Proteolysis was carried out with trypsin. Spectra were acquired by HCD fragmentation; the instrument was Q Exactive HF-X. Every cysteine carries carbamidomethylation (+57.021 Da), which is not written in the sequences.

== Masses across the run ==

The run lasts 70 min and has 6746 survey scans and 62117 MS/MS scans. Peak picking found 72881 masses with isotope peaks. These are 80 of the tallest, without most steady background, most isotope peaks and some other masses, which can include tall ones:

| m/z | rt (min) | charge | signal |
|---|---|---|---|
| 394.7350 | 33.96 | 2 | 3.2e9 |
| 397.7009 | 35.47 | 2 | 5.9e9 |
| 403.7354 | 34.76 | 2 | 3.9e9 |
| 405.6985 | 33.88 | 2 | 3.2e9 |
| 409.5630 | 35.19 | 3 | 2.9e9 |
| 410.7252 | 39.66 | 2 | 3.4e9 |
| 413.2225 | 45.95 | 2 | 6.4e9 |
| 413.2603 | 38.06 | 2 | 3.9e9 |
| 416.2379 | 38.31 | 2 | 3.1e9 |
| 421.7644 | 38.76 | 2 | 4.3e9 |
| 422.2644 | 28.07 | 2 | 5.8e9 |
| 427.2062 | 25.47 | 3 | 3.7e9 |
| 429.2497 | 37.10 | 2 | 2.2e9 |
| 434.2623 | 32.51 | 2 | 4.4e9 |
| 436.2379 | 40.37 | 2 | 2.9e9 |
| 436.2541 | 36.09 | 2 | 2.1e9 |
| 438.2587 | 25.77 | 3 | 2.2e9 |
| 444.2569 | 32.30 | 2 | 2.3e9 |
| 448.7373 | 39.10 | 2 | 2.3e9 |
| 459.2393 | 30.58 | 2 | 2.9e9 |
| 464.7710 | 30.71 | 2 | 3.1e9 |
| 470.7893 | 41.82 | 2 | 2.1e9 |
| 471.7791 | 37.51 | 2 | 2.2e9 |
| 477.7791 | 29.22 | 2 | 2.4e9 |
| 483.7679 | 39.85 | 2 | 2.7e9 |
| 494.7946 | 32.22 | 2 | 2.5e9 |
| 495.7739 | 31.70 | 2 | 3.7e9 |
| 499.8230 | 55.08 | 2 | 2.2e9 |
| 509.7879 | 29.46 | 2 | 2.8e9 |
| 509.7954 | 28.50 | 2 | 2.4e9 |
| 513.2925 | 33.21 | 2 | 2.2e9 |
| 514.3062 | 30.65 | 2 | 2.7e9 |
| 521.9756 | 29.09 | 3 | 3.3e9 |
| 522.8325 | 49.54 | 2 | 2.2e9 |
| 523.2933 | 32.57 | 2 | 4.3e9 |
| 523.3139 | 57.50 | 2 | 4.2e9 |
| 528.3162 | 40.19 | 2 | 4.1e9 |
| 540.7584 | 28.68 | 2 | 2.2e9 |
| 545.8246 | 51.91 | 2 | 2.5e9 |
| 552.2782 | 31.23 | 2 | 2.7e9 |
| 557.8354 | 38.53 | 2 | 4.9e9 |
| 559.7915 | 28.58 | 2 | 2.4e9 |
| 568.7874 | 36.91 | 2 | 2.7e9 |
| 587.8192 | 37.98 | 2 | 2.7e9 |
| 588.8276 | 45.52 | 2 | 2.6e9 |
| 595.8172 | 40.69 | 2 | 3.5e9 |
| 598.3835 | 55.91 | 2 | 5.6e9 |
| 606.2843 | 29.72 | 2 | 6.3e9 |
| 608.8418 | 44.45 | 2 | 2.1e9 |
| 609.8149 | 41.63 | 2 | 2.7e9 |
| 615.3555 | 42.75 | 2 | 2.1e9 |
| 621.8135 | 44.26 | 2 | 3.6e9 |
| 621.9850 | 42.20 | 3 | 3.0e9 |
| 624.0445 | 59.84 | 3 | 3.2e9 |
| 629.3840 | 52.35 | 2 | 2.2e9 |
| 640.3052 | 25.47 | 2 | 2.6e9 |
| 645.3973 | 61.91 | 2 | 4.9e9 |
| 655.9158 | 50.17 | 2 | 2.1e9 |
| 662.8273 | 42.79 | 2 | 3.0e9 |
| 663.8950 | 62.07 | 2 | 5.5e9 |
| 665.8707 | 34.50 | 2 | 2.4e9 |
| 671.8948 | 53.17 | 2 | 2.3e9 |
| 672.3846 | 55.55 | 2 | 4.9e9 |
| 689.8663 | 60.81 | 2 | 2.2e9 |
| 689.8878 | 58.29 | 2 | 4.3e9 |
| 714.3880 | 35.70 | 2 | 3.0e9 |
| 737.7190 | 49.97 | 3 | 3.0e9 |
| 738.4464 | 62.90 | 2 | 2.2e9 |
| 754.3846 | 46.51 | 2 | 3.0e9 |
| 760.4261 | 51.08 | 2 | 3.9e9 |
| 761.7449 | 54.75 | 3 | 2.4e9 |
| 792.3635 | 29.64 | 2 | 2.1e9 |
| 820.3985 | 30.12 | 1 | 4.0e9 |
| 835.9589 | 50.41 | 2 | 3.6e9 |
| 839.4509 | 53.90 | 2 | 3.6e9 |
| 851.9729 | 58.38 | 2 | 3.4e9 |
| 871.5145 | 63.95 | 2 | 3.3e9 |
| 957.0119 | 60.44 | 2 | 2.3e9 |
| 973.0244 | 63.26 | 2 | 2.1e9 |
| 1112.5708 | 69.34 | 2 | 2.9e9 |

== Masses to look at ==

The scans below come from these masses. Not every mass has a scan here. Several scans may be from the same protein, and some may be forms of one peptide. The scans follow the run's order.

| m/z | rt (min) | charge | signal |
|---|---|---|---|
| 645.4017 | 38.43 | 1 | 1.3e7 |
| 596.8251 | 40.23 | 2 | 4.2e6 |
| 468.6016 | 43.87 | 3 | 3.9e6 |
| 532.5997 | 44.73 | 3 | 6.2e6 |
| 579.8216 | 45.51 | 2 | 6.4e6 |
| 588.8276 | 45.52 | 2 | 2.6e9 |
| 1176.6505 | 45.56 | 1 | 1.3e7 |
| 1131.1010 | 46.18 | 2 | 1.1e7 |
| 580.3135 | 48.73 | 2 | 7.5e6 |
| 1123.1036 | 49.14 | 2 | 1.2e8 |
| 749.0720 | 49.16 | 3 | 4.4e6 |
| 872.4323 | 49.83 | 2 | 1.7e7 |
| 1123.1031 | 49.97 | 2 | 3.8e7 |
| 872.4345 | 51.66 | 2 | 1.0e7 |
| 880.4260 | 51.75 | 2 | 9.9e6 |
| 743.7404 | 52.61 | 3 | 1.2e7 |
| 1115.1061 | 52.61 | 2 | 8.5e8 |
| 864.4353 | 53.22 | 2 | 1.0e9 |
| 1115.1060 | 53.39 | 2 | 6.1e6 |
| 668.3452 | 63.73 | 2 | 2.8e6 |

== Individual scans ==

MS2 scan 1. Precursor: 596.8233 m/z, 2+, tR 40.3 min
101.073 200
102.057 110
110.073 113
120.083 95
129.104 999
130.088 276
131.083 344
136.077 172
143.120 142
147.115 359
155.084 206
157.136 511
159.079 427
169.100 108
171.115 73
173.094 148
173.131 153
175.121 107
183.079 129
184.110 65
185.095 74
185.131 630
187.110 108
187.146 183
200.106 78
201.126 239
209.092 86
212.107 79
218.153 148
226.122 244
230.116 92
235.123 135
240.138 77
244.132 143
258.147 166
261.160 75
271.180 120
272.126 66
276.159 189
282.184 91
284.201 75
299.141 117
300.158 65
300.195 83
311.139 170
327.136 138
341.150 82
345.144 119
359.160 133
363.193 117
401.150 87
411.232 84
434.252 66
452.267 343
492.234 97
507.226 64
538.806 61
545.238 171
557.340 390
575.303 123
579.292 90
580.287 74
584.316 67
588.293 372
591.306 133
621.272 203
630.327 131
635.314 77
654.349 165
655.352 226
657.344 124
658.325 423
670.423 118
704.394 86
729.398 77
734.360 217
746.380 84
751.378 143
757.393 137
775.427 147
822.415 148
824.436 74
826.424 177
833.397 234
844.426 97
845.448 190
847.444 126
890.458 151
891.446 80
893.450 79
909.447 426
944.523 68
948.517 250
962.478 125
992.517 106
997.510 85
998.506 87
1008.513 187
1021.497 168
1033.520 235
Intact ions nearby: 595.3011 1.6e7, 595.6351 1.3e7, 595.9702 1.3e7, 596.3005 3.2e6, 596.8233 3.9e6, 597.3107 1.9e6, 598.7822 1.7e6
What each peak is: 129.104 y1-H2O | 185.131 b2 | 157.136 a2 | 909.447 y8 | 147.115 y1 | 130.088 y1-NH3 | 845.448 y8-CH4SO | 1008.513 y9 | 258.147 VSA internal | 822.415 y7 | 244.132 y2-NH3 | 751.378 y6 | 102.057 imm. E | 282.184 LVS-H2O internal | 300.195 LVS internal | 240.138 VSA-H2O internal | 284.201 b3 | 261.160 y2 | 944.523 y9-CH4SO
Putative peptide: ALVSATEM[+15.9949]LNK (very high, 99%)

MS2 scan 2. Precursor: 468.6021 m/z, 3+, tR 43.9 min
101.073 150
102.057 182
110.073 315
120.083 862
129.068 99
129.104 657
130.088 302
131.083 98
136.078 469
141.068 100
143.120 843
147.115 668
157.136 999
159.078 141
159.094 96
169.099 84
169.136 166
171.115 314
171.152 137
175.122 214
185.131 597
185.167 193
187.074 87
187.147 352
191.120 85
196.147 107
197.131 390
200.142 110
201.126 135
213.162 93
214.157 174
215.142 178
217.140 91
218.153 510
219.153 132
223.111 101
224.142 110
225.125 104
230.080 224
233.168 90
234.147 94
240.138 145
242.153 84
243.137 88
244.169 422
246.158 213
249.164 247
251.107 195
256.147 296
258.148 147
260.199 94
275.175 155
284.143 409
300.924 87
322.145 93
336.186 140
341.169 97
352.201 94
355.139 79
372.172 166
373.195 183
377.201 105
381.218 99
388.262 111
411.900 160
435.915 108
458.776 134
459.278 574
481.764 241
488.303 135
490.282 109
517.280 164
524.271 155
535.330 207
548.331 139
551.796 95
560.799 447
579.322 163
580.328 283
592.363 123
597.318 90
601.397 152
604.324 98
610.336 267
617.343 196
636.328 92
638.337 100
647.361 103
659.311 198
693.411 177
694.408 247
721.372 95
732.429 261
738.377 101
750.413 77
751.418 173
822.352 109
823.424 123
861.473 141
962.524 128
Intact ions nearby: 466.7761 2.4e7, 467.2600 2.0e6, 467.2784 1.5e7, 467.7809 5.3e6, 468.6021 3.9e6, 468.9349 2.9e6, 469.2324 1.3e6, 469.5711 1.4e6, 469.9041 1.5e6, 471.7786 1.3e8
What each peak is: 157.136 a2 | 185.131 b2 | 560.799 y10++ | 610.336 y11++ | 732.429 y6 | 481.764 y8++ | 175.122 y1 | 246.158 y2 | 102.057 imm. E | 517.280 y9++ | 861.473 y7 | 488.303 y4 | 962.524 y8 | 551.796 y10-H2O++
Putative peptide: ALVSATEMLNKAR (very high, 99%)

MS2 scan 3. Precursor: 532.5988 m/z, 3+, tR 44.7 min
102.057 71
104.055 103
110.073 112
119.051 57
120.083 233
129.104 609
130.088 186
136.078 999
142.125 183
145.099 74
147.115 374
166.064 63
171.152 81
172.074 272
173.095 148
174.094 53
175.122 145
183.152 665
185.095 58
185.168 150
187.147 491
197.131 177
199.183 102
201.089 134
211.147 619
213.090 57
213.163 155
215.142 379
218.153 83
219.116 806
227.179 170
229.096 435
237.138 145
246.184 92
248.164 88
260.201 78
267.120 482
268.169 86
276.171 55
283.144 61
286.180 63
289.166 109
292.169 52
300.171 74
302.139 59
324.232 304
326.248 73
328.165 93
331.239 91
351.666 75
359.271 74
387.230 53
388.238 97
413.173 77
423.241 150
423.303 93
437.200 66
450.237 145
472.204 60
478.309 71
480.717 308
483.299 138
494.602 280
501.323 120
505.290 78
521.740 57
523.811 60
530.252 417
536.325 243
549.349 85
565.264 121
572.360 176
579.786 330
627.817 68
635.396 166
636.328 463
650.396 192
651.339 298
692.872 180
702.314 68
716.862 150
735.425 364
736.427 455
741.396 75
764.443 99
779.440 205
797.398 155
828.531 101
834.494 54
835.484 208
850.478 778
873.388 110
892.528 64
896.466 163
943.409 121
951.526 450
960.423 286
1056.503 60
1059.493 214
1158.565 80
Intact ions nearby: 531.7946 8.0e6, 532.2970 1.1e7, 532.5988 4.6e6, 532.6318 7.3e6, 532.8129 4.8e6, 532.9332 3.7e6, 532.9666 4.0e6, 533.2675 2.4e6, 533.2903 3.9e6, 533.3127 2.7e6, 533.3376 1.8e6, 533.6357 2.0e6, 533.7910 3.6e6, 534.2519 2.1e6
What each peak is: 136.078 imm. Y | 129.104 y1-H2O | 267.120 a2 | 147.115 y1 | 651.339 y11++ | 130.088 y1-NH3 | 896.466 y7 | 797.398 y6 | 716.862 y12++ | 104.055 imm. M | 246.184 y2 | 359.271 y3
Putative peptide: YMGGYKVCYDLVK (very high, 98%)
Looks chimeric with: NGGVYALVGGR, 2+, precursor 531.80. Ions: 172.074 b2 | 175.122 y1 | 229.096 b3 | 289.166 y3 | 328.165 b4 | 388.238 y4 | 501.323 y5 | 572.360 y6 | 735.425 y7 | 834.494 y8

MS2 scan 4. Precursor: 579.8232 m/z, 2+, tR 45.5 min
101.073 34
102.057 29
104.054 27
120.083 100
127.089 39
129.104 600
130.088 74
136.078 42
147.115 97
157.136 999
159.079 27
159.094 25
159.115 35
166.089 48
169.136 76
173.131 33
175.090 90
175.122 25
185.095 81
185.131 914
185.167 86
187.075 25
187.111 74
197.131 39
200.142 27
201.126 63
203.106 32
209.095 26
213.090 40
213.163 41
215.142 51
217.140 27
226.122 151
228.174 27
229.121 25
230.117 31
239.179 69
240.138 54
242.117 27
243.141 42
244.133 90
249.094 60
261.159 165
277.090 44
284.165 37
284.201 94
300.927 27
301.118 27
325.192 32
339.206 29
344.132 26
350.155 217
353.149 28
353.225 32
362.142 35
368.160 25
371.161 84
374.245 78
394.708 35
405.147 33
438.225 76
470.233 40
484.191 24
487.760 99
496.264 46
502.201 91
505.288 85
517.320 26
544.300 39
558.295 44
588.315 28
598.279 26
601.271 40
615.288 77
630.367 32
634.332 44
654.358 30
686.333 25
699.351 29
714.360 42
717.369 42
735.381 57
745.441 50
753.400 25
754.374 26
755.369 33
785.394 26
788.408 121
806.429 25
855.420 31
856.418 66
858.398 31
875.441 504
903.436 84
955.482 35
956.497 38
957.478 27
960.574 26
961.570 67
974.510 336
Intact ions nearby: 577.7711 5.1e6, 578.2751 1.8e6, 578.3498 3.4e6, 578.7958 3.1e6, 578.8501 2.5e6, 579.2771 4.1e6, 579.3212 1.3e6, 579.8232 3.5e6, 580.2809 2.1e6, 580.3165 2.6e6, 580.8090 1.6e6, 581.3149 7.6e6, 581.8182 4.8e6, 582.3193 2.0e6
Compared with scan 1, this peptide measures about 34.00 Da lighter. The peaks in common include scan 1's b2, b3, y1 and y2. Moved by the same mass: that scan's y6 to 717.369, y7 to 788.408, y8 to 875.441, y9 to 974.510.
What each peak is: 157.136 a2 | 185.131 b2 | 129.104 y1-H2O | 875.441 y8 | 974.510 y9 | 261.159 y2 | 788.408 y7 | 487.760 y9++ | 147.115 y1 | 284.201 b3 | 244.133 y2-NH3 | 185.167 LV-CO internal | 505.288 y4 | 371.161 SAT[-18.0106]E internal | 185.095 T[-18.0106]E-CO internal | 374.245 y3 | 438.225 y8++ | 130.088 y1-NH3 | 187.111 VS internal | 634.332 y5 | 717.369 y6 | 213.163 LV internal | 213.090 T[-18.0106]E internal | 544.300 y10++ | 956.497 y9-H2O | 159.115 VS-CO internal | 394.708 y7++ | 353.225 b4-H2O | 654.358 b7 | 102.057 imm. E | 104.054 imm. M | 242.117 SAT[-18.0106] internal | 957.478 y9-NH3 | 159.079 SA internal | 785.394 b8 | 344.132 T[-18.0106]EM internal
Putative peptide: ALVSAT[-18.0106]EMLNK (moderate, 75%); alternatively ALVS[-18.0106]ATEMLNK (very low, 10%)

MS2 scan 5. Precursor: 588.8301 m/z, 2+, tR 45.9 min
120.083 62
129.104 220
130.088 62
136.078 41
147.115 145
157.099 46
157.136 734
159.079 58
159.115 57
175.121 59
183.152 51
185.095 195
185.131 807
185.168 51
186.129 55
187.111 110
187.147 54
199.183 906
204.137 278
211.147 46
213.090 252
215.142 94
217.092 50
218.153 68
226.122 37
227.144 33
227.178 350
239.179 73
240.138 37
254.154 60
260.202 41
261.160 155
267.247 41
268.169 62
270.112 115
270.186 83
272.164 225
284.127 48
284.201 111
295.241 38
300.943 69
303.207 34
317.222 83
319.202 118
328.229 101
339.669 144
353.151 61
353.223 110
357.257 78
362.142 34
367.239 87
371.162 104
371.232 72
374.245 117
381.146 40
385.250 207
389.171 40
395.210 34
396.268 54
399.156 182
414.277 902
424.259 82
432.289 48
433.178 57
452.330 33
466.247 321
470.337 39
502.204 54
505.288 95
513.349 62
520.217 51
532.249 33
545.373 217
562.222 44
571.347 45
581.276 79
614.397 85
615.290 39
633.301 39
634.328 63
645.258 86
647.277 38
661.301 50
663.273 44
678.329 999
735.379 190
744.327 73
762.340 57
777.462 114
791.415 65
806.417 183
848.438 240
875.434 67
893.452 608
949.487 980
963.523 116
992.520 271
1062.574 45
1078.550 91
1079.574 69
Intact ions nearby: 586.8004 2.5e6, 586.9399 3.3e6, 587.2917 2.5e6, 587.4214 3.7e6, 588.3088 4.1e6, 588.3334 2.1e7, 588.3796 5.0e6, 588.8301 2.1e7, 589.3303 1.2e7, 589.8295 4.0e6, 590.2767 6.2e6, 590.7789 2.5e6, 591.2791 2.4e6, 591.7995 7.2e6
Compared with scan 1, the neutral mass is about 15.99 Da lighter. The peaks in common include scan 1's b2, b3, y1 and y2. Moved by the same mass: that scan's y6 to 735.379, y7 to 806.417, y8 to 893.452, y9 to 992.520.
What each peak is: 185.131 b2 | 157.136 a2 | 893.452 y8 | 992.520 y9 | 129.104 y1-H2O | 735.379 y6 | 806.417 y7 | 261.160 y2 | 147.115 y1 | 374.245 y3 | 284.201 b3 | 353.223 b4-H2O | 505.288 y4 | 424.259 b5-H2O | 371.232 b4 | 875.434 y8-H2O | 634.328 y5 | 130.088 y1-NH3 | 433.178 ATEM internal | 389.171 SATE internal | 362.142 TEM internal
Putative peptide: ALVSATEMLNK (high, 90%)

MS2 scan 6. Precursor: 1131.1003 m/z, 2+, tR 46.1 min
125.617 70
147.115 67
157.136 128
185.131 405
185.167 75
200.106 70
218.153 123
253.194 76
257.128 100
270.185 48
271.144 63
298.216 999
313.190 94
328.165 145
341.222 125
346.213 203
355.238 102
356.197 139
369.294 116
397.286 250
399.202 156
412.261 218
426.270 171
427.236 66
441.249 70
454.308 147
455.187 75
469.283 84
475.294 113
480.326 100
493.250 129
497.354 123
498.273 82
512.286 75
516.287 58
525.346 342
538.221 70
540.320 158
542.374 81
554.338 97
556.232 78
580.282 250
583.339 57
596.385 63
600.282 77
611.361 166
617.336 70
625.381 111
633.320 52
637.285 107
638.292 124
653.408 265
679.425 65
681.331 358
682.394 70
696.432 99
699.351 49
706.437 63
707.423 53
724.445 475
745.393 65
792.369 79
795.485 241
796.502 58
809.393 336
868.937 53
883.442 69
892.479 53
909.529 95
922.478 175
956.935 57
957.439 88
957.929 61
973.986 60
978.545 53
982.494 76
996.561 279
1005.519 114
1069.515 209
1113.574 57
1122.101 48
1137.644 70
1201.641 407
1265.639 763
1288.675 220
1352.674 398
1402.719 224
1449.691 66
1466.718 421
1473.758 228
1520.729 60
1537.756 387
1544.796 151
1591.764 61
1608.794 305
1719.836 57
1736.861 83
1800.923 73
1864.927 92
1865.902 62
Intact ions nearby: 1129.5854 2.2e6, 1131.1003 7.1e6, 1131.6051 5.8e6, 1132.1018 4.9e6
What each peak is: 298.216 b3 | 1265.639 y12 | 724.445 b8 | 1466.718 y14 | 1201.641 y12-CH4SO | 185.131 b2 | 1352.674 y13 | 1537.756 y15 | 681.331 y7 | 525.346 b6 | 809.393 y8 | 1608.794 y16 | 996.561 b11 | 653.408 b7 | 397.286 b4 | 580.282 y6 | 795.485 b9 | 1473.758 y15-CH4SO | 1402.719 y14-CH4SO | 1288.675 y13-CH4SO | 1069.515 y10 | 346.213 y4 | 922.478 y9 | 1544.796 y16-CH4SO | 454.308 b5 | 328.165 GAQA internal | 356.197 VGAQ internal | 493.250 y5 | 157.136 a2 | 341.222 LVGA internal | 218.153 y2 | 497.354 a6 | 369.294 a4 | 1005.519 y10-CH4SO | 257.128 GAQ internal | 909.529 b10 | 1864.927 y19 | 1736.861 y17 | 792.369 y8-NH3 | 982.494 y20++ | 1800.923 y19-CH4SO | 617.336 y7-CH4SO | 200.106 AQ internal | 147.115 y1 | 1449.691 y14-NH3 | 745.393 y8-CH4SO | 271.144 AQA internal | 706.437 b8-H2O | 1591.764 y16-NH3 | 973.986 y20-NH3++ | 1520.729 y15-NH3 | 516.287 y6-CH4SO | 1719.836 y17-NH3 | 868.937 y17++ | 707.423 b8-NH3 | 978.545 b11-H2O | 633.320 y12++ | 1122.101 p-H2O++ | 270.185 LVG internal
Putative peptide: AILVGAQAANSPVM[+15.9949]IQTSM[+15.9949]GAAK (very high, 99%)

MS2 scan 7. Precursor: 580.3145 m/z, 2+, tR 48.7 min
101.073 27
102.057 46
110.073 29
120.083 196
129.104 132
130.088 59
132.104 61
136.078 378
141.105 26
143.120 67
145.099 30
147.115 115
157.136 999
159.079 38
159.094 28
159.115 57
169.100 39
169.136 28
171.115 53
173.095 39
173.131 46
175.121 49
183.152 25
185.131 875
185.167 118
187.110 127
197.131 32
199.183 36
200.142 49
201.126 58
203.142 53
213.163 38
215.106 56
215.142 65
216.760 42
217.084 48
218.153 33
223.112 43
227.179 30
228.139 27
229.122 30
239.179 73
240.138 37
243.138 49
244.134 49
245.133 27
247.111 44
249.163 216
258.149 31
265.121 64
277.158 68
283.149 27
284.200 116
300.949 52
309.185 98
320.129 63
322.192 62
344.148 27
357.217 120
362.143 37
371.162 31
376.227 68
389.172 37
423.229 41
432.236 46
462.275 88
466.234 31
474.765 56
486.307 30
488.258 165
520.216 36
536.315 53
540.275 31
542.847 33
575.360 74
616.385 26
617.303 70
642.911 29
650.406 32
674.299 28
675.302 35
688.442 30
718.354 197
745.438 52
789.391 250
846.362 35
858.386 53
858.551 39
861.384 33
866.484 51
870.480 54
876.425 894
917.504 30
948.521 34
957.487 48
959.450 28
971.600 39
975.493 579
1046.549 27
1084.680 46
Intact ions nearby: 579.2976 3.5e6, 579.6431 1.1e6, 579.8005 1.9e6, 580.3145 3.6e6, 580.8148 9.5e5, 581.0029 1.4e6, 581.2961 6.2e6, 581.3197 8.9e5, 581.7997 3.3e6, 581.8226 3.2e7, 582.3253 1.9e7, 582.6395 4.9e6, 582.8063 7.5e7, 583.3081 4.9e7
Relative to scan 5, this peptide measures about 17.03 Da lighter. Recurring here: scan 5's b2, b3 and y1. Shifted by that mass: that scan's y2 to 244.134, y3 to 357.217, y4 to 488.258, y5 to 617.303, y6 to 718.354.
What each peak is: 157.136 a2 | 876.425 y8 | 185.131 b2 | 975.493 y9 | 789.391 y7 | 718.354 y6 | 488.258 y4 | 129.104 y1-H2O | 187.110 VS internal | 357.217 y3 | 185.167 LV-CO internal | 284.200 b3 | 147.115 y1 | 617.303 y5 | 130.088 y1-NH3 | 159.115 VS-CO internal | 244.134 y2 | 957.487 y9-H2O | 102.057 imm. E | 169.100 VS-H2O internal | 173.095 AT internal | 213.163 LV internal | 159.079 SA internal | 389.172 SATE internal | 362.143 TEM internal | 240.138 VSA-H2O internal | 258.149 VSA internal | 145.099 AT-CO internal | 245.133 ML internal
Putative peptide: ALVSATEMLN[-17.0265]K (moderate, 75%)

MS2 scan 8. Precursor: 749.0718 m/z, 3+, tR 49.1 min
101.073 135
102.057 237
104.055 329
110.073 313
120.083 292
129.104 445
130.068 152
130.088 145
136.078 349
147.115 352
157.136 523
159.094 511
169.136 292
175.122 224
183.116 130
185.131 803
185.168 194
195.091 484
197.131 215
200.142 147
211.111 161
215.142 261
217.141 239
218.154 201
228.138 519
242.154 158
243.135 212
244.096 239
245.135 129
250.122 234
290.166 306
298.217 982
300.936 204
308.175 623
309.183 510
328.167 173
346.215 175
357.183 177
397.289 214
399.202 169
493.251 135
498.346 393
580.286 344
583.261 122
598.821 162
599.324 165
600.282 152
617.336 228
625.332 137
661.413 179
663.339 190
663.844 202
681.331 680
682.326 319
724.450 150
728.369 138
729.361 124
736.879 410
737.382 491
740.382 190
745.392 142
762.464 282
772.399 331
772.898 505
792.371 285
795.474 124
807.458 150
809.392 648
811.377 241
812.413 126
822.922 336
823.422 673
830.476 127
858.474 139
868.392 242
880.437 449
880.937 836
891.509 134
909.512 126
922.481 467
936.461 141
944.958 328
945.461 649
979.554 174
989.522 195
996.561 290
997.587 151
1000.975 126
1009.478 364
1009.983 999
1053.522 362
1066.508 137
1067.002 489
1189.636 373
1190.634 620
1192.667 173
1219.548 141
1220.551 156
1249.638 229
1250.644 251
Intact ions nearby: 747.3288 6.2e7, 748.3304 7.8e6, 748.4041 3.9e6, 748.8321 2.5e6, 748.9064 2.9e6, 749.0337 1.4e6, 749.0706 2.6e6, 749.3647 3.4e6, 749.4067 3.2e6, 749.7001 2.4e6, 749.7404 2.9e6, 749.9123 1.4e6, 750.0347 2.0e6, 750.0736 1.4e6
Relative to scan 6, this peptide measures about 15.99 Da lighter. Shared peaks include scan 6's y1, y2, y4, y5, y6, y7, y8 and y9. Moved by the same mass, divided by the ion's charge: scan 6's y10 to 1053.522, y12 to 1249.638, y12++ to 625.332.
What each peak is: 298.217 b3 | 185.131 b2 | 681.331 y7 | 809.392 y8 | 157.136 a2 | 228.138 VGA internal | 922.481 y9 | 129.104 y1-H2O | 1053.522 y10 | 147.115 y1 | 580.286 y6 | 104.055 imm. M | 996.561 b11 | 792.371 y8-NH3 | 1250.644 y12 13C | 1249.638 y12 | 617.336 y7-CH4SO | 397.289 b4 | 218.154 y2 | 989.522 y10-CH4SO | 346.215 y4 | 328.167 GAQA internal | 724.450 b8 | 200.142 y2-H2O | 130.088 y1-NH3 | 745.392 y8-CH4SO | 625.332 y12++ | 101.073 imm. Q | 493.251 y5 | 891.509 b10-H2O | 795.474 b9
Putative peptide: AILVGAQAANSPVMIQTSM[+15.9949]GAAK (very high, 99%)

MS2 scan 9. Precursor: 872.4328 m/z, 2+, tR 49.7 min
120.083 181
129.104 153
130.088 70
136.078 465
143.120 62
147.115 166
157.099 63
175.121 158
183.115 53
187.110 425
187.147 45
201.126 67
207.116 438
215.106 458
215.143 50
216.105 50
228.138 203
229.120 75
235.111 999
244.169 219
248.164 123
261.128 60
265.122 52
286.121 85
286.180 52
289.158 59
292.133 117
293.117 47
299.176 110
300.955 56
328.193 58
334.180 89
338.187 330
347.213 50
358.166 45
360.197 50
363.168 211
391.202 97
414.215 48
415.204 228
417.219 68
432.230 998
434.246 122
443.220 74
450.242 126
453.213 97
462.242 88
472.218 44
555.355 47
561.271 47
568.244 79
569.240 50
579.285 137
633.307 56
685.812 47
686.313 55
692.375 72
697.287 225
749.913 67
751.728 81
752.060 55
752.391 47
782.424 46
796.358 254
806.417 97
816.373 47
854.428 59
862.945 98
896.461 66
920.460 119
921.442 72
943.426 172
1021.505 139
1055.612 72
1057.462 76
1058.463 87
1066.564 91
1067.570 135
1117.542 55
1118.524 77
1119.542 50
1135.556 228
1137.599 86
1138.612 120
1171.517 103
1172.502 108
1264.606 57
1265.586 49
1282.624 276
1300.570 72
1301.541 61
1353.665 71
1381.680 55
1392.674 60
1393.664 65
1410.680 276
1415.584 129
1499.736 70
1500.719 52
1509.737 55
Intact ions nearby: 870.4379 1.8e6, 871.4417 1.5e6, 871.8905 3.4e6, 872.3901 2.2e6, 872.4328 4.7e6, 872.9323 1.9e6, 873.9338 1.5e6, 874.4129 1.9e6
What each peak is: 235.111 b2 | 432.230 y3-H2O | 136.078 imm. Y | 207.116 a2 | 1282.624 y10 | 1410.680 y12 | 1135.556 y9 | 363.168 FNT internal | 228.138 NL internal | 120.083 imm. F | 147.115 y1 | 129.104 y1-H2O | 1021.505 y8 | 579.285 y4 | 450.242 y3 | 248.164 y2 | 434.246 a5 | 920.460 y7 | 299.176 AVGA internal | 391.202 b4 | 806.417 y6 | 334.180 b3 | 462.242 b5 | 1118.524 y9-NH3 | 692.375 y5 | 1353.665 y11 | 130.088 y1-NH3 | 1393.664 y12-NH3 | 157.099 VG internal | 1392.674 y12-H2O | 1264.606 y10-H2O | 633.307 y10-NH3++ | 1117.542 y9-H2O | 1265.586 y10-NH3 | 561.271 y4-H2O
Putative peptide: YAVGAFNTNNLEW[+15.9949]TK (moderate, 70%)

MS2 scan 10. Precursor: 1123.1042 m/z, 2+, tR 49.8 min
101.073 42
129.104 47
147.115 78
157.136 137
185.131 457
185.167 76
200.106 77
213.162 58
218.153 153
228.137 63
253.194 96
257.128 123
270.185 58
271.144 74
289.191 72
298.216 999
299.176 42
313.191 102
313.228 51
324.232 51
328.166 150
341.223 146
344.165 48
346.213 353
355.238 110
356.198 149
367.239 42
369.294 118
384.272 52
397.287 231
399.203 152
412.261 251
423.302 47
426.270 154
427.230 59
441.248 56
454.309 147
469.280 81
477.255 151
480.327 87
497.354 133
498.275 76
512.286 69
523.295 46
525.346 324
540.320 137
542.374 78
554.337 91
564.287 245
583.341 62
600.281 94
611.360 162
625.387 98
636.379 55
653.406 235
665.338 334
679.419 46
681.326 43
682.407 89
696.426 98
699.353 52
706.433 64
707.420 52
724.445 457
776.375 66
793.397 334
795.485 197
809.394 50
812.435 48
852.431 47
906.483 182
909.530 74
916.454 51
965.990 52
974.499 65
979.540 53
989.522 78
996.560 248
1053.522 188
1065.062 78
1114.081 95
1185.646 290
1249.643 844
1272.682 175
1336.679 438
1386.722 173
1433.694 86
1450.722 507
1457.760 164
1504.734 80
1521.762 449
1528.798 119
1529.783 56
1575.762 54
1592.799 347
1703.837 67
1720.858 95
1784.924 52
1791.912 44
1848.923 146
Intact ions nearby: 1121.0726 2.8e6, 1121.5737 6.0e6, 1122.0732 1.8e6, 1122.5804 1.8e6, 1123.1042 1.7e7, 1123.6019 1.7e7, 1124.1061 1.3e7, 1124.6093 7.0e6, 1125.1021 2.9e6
The same neutral mass as scan 8, in a different charge state. A modification may sit on another residue here, which would move the fragments between the two sites. The peaks in common include scan 8's b8, b9, b11, y1, y2, y4, y10 and y12.
What each peak is: 298.216 b3 | 1249.643 y12 | 1450.722 y14 | 185.131 b2 | 724.445 b8 | 1521.762 y15 | 1336.679 y13 | 346.213 y4 | 1592.799 y16 | 665.338 y7 | 793.397 y8 | 525.346 b6 | 1185.646 y12-CH4SO | 996.560 b11 | 564.287 y6 | 653.406 b7 | 397.287 b4 | 795.485 b9 | 1053.522 y10 | 906.483 y9 | 1272.682 y13-CH4SO | 1386.722 y14-CH4SO | 1457.760 y15-CH4SO | 218.153 y2 | 477.255 y5 | 328.166 GAQA internal | 356.198 VGAQ internal | 454.309 b5 | 341.223 LVGA internal | 1848.923 y19 | 157.136 a2 | 497.354 a6 | 257.128 GAQ internal | 1528.798 y16-CH4SO | 369.294 a4 | 1720.858 y17 | 1433.694 y14-NH3 | 1504.734 y15-NH3 | 147.115 y1 | 989.522 y10-CH4SO | 200.106 AQ internal | 185.167 LV-CO internal | 909.530 b10 | 271.144 AQA internal | 289.191 y3 | 1703.837 y17-NH3 | 776.375 y8-NH3 | 974.499 y20++ | 706.433 b8-H2O | 228.137 VGA internal | 213.162 LV internal | 270.185 LVG internal | 636.379 b7-NH3 | 1575.762 y16-NH3 | 979.540 b11-NH3 | 965.990 y20-NH3++ | 1784.924 y19-CH4SO | 707.420 b8-NH3 | 916.454 y19-NH3++ | 129.104 y1-H2O | 1791.912 y18 | 101.073 imm. Q
Putative peptide: AILVGAQAANSPVM[+15.9949]IQTSMGAAK (very high, 99%)

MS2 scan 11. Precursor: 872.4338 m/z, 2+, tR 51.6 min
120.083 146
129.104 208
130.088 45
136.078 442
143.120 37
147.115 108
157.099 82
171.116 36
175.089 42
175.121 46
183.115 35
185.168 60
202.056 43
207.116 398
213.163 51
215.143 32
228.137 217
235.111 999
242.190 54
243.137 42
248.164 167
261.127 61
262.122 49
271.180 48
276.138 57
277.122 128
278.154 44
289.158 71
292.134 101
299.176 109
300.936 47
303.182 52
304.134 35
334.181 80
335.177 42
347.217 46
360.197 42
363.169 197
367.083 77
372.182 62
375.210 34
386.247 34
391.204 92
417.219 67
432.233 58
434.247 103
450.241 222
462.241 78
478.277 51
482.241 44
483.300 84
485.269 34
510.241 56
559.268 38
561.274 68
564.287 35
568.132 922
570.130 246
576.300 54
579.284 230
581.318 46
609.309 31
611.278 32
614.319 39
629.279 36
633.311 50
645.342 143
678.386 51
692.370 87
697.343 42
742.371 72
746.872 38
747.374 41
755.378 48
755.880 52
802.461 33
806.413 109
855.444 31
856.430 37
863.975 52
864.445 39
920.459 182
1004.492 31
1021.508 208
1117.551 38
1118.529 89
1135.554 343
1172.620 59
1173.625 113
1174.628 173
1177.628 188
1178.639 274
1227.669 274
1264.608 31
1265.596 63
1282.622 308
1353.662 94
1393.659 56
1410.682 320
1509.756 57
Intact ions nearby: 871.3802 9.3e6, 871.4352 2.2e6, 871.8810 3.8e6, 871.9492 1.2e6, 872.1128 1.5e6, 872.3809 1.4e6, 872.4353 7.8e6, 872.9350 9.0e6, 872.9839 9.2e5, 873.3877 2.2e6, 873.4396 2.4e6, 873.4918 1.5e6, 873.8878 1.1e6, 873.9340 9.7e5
What each peak is: 235.111 b2 | 136.078 imm. Y | 207.116 a2 | 1135.554 y9 | 1410.682 y12 | 1282.622 y10 | 579.284 y4 | 450.241 y3 | 228.137 NL internal | 129.104 y1-H2O | 1021.508 y8 | 363.169 FNT internal | 920.459 y7 | 248.164 y2 | 120.083 imm. F | 299.176 AVGA internal | 806.413 y6 | 147.115 y1 | 434.247 a5 | 1353.662 y11 | 391.204 b4 | 1118.529 y9-NH3 | 692.370 y5 | 157.099 VG internal | 334.181 b3 | 462.241 b5 | 561.274 y4-H2O | 1265.596 y10-NH3 | 432.233 y3-H2O | 1509.756 y13 | 276.138 GAF internal | 1393.659 y12-NH3 | 755.880 y13++ 13C | 262.122 FN internal | 755.378 y13++ | 581.318 a6 | 130.088 y1-NH3 | 243.137 LE internal | 747.374 y13-NH3++ 13C | 746.872 y13-NH3++ | 1117.551 y9-H2O | 143.120 AV-CO internal | 171.116 AV internal | 304.134 W[+15.9949]T internal | 375.210 VGAF internal | 215.143 LE-CO internal | 1264.608 y10-H2O | 609.309 b6
Putative peptide: YAVGAFNTNNLEW[+15.9949]TK (moderate, 75%)

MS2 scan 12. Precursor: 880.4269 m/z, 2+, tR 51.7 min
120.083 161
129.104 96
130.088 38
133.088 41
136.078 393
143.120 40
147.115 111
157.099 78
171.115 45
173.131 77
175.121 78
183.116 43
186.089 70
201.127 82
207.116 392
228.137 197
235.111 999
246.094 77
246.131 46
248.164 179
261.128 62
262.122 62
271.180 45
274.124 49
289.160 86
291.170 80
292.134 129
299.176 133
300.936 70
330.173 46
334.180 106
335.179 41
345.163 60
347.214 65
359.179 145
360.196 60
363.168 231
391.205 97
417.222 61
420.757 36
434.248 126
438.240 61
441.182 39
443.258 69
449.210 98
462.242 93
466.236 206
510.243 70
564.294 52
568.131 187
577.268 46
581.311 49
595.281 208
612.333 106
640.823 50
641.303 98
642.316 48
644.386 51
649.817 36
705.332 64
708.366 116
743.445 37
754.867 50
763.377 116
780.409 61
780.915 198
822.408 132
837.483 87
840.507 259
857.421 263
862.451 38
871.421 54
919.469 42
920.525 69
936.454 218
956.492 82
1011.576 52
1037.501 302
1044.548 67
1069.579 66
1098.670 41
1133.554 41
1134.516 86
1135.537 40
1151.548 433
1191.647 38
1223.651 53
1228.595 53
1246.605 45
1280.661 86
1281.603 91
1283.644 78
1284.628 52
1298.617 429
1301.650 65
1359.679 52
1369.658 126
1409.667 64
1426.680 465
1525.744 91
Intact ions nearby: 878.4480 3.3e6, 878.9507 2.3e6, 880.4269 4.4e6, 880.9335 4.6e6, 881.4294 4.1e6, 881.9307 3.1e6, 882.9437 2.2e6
What each peak is: 235.111 b2 | 1426.680 y12 | 1151.548 y9 | 1298.617 y10 | 136.078 imm. Y | 207.116 a2 | 1037.501 y8 | 363.168 FNT internal | 936.454 y7 | 595.281 y4 | 466.236 y3 | 228.137 NL internal | 248.164 y2 | 120.083 imm. F | 299.176 AVGA internal | 822.408 y6 | 434.248 a5 | 1369.658 y11 | 763.377 y13++ | 708.366 y5 | 147.115 y1 | 334.180 b3 | 641.303 y10-NH3++ | 449.210 y3-NH3 | 391.205 b4 | 129.104 y1-H2O | 462.242 b5 | 1281.603 y10-NH3 | 1525.744 y13 | 1134.516 y9-NH3 | 157.099 VG internal | 262.122 FN internal | 871.421 p-H2O++ | 754.867 y13-NH3++ | 577.268 y4-H2O | 171.115 AV internal | 143.120 AV-CO internal | 130.088 y1-NH3 | 649.817 y10++
Putative peptide: YAVGAFNTNNLEW[+31.9898]TK (high, 90%)

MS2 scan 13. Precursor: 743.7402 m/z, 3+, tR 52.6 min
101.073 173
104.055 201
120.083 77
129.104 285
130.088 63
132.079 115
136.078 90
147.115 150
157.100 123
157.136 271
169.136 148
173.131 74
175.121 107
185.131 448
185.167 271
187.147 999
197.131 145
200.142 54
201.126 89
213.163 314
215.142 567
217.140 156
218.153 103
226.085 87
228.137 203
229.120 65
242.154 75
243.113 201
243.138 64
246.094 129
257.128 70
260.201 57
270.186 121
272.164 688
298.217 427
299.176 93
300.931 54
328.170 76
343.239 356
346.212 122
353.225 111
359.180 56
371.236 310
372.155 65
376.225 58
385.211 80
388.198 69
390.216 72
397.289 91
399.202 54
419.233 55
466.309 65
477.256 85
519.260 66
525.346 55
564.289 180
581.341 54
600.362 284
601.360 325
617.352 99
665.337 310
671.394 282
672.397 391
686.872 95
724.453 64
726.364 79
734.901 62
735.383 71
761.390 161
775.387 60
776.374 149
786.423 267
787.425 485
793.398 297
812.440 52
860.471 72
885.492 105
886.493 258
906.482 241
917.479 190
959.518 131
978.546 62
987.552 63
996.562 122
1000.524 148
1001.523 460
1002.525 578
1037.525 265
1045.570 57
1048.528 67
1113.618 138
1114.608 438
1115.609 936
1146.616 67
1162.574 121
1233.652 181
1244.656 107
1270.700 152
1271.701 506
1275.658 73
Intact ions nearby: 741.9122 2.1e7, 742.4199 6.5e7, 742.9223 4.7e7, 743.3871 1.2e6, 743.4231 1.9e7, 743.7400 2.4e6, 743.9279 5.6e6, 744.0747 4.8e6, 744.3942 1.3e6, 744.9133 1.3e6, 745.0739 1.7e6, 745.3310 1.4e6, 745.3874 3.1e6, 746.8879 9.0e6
Relative to scan 8, the neutral mass is about 15.99 Da lighter. The peaks in common include scan 8's b2, b3, b4, b11, y1, y2 and y4. Shifted by that mass: that scan's y5 to 477.256, y6 to 564.289, y7 to 665.337, y8 to 793.398, y9 to 906.482.
What each peak is: 272.164 y3-NH3 | 185.131 b2 | 298.217 b3 | 665.337 y7 | 793.398 y8 | 129.104 y1-H2O | 157.136 a2 | 1037.525 y10 | 906.482 y9 | 228.137 VGA internal | 104.055 imm. M | 1233.652 y12 | 564.289 y6 | 101.073 imm. Q | 147.115 y1 | 776.374 y8-NH3 | 346.212 y4 | 996.562 b11 | 270.186 LVG internal | 218.153 y2 | 397.289 b4 | 201.126 y2-NH3 | 477.256 y5 | 328.170 PVM internal | 257.128 GAQ internal | 388.198 y8-H2O++ | 130.088 y1-NH3 | 978.546 b11-H2O | 775.387 y8-H2O | 525.346 b6 | 200.142 y2-H2O
Putative peptide: AILVGAQAANSPVMIQTSMGAAK (very high, 99%)
Looks chimeric with: TIGVLDVDAPITNR, 2+, precursor 742.42. Ions: 175.121 y1 | 215.142 b2 | 371.236 b4 | 390.216 y3 | 671.394 y6 | 786.423 y7 | 885.492 y8 | 1000.524 y9

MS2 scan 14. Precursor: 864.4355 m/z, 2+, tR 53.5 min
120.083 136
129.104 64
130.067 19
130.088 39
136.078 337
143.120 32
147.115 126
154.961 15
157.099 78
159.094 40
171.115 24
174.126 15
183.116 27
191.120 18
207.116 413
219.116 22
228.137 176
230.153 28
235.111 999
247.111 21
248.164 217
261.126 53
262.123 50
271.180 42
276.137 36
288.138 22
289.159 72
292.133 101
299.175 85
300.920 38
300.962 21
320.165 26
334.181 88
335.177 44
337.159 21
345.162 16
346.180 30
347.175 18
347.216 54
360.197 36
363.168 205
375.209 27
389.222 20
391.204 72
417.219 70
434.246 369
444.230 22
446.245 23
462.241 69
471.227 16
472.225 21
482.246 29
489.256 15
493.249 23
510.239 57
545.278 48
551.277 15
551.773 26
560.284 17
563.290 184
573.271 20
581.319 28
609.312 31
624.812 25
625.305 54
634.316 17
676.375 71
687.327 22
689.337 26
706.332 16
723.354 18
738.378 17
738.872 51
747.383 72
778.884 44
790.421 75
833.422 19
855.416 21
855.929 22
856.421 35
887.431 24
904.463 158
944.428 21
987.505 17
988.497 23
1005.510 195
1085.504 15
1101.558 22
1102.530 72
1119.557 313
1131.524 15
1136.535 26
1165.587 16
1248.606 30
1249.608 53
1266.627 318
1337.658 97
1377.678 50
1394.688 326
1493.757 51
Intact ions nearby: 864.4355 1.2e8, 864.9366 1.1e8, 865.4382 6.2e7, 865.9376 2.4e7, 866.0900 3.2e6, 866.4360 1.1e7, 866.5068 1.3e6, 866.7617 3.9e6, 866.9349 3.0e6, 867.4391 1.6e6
Against scan 12, the neutral mass is about 31.98 Da lighter. The peaks in common include that scan's b2, b3, b4, b5, y1 and y2. Shifted by that mass: that scan's y3 to 434.246, y4 to 563.290, y5 to 676.375, y6 to 790.421, y7 to 904.463.
What each peak is: 235.111 b2 | 207.116 a2 | 434.246 y3 | 136.078 imm. Y | 1394.688 y12 | 1266.627 y10 | 1119.557 y9 | 248.164 y2 | 363.168 FNT internal | 1005.510 y8 | 563.290 y4 | 228.137 NL internal | 904.463 y7 | 120.083 imm. F | 147.115 y1 | 1337.658 y11 | 334.181 b3 | 299.175 AVGA internal | 157.099 VG internal | 790.421 y6 | 391.204 b4 | 747.383 y13++ | 1102.530 y9-NH3 | 676.375 y5 | 417.219 y3-NH3 | 462.241 b5 | 129.104 y1-H2O | 625.305 y10-NH3++ | 1249.608 y10-NH3 | 1493.757 y13 | 738.872 y13-NH3++ | 262.123 FN internal | 545.278 y4-H2O | 159.094 imm. W | 130.088 y1-NH3 | 276.137 GAF internal | 143.120 AV-CO internal | 609.312 b6 | 1248.606 y10-H2O | 581.319 a6 | 230.153 y2-H2O | 375.209 VGAF internal | 551.773 y9-NH3++ | 689.337 y12-NH3++ | 624.812 y10-H2O++ | 171.115 AV internal | 887.431 y7-NH3 | 219.116 AF internal | 855.929 p-NH3++ | 288.138 WT internal | 444.230 b5-H2O | 191.120 AF-CO internal | 723.354 b7 | 560.284 y9++ | 738.378 y13-H2O++ | 987.505 y8-H2O | 471.227 NNLE internal | 1165.587 b11 | 706.332 b7-NH3 | 345.162 FNT-H2O internal | 551.277 y9-H2O++
Putative peptide: YAVGAFNTNNLEWTK (very high, 99%)

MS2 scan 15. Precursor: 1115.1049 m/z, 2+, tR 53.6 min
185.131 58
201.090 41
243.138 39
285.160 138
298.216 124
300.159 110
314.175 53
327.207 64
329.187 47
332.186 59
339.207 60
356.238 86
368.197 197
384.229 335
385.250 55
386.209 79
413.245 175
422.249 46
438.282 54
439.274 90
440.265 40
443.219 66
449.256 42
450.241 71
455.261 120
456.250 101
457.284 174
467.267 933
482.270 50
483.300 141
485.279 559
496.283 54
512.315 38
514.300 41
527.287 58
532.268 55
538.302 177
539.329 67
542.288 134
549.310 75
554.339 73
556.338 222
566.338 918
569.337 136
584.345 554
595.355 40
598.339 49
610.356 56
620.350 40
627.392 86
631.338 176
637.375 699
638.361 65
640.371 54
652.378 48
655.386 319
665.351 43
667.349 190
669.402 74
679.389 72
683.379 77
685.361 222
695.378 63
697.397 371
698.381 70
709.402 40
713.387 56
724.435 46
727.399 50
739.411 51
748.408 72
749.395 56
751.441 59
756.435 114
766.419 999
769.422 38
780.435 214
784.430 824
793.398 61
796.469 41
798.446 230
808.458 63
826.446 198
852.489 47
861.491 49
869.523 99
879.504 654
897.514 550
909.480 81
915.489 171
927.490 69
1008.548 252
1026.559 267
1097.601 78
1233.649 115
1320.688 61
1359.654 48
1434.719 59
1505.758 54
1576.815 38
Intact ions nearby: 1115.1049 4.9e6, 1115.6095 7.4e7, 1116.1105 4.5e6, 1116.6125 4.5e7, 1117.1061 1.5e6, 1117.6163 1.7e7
Same neutral mass as scan 13, in a different charge state. Recurring here: scan 13's b2, b3, y8 and y12.
What each peak is: 298.216 b3 | 1233.649 y12 | 793.398 y8 | 1320.688 y13 | 1434.719 y14 | 185.131 b2 | 1505.758 y15 | 329.187 y4-NH3 | 724.435 b8 | 1576.815 y16
Putative peptide: AILVGAQAANSPVMIQTSMGAAK (high, 90%)

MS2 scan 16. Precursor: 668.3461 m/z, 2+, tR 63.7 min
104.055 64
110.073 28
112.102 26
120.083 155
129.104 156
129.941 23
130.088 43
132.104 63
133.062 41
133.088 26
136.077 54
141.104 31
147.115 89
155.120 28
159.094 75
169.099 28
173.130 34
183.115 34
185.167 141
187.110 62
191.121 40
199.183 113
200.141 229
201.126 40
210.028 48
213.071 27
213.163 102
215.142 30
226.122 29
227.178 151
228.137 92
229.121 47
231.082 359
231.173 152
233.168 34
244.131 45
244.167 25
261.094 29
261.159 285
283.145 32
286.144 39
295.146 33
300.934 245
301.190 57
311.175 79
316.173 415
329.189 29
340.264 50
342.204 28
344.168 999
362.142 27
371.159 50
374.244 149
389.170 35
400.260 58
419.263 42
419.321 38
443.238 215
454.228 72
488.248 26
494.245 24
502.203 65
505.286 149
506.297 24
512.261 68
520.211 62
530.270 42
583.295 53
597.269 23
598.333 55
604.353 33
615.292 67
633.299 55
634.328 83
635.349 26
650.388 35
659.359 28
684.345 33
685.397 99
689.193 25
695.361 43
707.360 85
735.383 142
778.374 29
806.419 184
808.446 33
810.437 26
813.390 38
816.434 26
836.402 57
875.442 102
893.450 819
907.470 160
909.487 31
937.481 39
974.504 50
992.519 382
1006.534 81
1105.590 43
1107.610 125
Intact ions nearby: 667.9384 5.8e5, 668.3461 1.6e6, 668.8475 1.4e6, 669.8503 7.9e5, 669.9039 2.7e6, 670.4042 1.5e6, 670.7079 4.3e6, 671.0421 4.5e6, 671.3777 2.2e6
Relative to scan 5, the neutral mass is about 159.03 Da heavier. Recurring here: that scan's y2, y3, y4, y5, y6, y7, y8 and y9. Shifted by that mass: that scan's b2 to 344.168 (b3 here), b3 to 443.238 (b4 here), b4 to 530.270 (b5 here).
What each peak is: 344.168 b3 | 893.450 y8 | 316.173 a3 | 992.519 y9 | 231.082 b2 | 261.159 y2 | 200.141 LN-CO internal | 443.238 b4 | 806.419 y7 | 129.104 y1-H2O | 505.286 y4 | 374.244 y3 | 735.383 y6 | 185.167 LV-CO internal | 213.163 LV internal | 875.442 y8-H2O | 228.137 LN internal | 147.115 y1 | 634.328 y5 | 512.261 b5-H2O | 104.055 imm. M | 187.110 VS internal | 583.295 b6-H2O | 974.504 y9-H2O | 244.131 y2-NH3 | 130.088 y1-NH3 | 530.270 b5 | 813.390 b8-H2O | 389.170 SATE internal | 684.345 b7-H2O | 261.094 EM internal | 169.099 VS-H2O internal | 362.142 TEM internal | 213.071 b2-H2O | 488.248 y9-NH3++
Putative peptide: [+27.9949]-MALVSATEMLNK (high, 85%)

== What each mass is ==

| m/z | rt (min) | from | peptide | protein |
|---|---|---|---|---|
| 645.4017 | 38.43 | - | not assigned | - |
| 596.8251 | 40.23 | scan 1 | ALVSATEM[+15.9949]LNK | fba |
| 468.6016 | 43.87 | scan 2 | ALVSATEMLNKAR | fba |
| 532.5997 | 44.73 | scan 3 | YMGGYKVCYDLVK | fba |
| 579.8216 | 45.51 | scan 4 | ALVSAT[-18.0106]EMLNK (site uncertain) | fba |
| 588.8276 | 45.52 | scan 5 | ALVSATEMLNK | fba |
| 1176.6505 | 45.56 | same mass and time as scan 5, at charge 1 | ALVSATEMLNK | fba |
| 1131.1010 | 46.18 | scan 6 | AILVGAQAANSPVM[+15.9949]IQTSM[+15.9949]GAAK | fba |
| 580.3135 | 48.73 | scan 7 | ALVSATEMLN[-17.0265]K (uncertain) | fba, if the peptide is right |
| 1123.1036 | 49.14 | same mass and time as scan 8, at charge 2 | AILVGAQAANSPVMIQTSM[+15.9949]GAAK | fba |
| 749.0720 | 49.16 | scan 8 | AILVGAQAANSPVMIQTSM[+15.9949]GAAK | fba |
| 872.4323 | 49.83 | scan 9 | YAVGAFNTNNLEW[+15.9949]TK (uncertain) | fba, if the peptide is right |
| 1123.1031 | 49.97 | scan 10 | AILVGAQAANSPVM[+15.9949]IQTSMGAAK | fba |
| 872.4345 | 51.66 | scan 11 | YAVGAFNTNNLEW[+15.9949]TK (uncertain) | fba, if the peptide is right |
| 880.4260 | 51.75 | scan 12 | YAVGAFNTNNLEW[+31.9898]TK | fba |
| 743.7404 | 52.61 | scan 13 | AILVGAQAANSPVMIQTSMGAAK | fba |
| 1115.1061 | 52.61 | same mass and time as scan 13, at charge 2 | AILVGAQAANSPVMIQTSMGAAK | fba |
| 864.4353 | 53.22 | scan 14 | YAVGAFNTNNLEWTK | fba |
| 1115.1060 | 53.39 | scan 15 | AILVGAQAANSPVMIQTSMGAAK | fba |
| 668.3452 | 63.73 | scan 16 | [+27.9949]-MALVSATEMLNK | fba |

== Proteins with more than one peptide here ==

- Scans 1, 2, 3, 4, 5, 6, 8, 10, 12, 13, 14, 15 and 16: 6 peptides of Fructose-1,6-bisphosphate aldolase, class II (fba, A0A2R7ZQQ4). These scans cover residues 1-14 and 18-68 of its 289 residues. Scans 7, 9 and 11 may belong here too.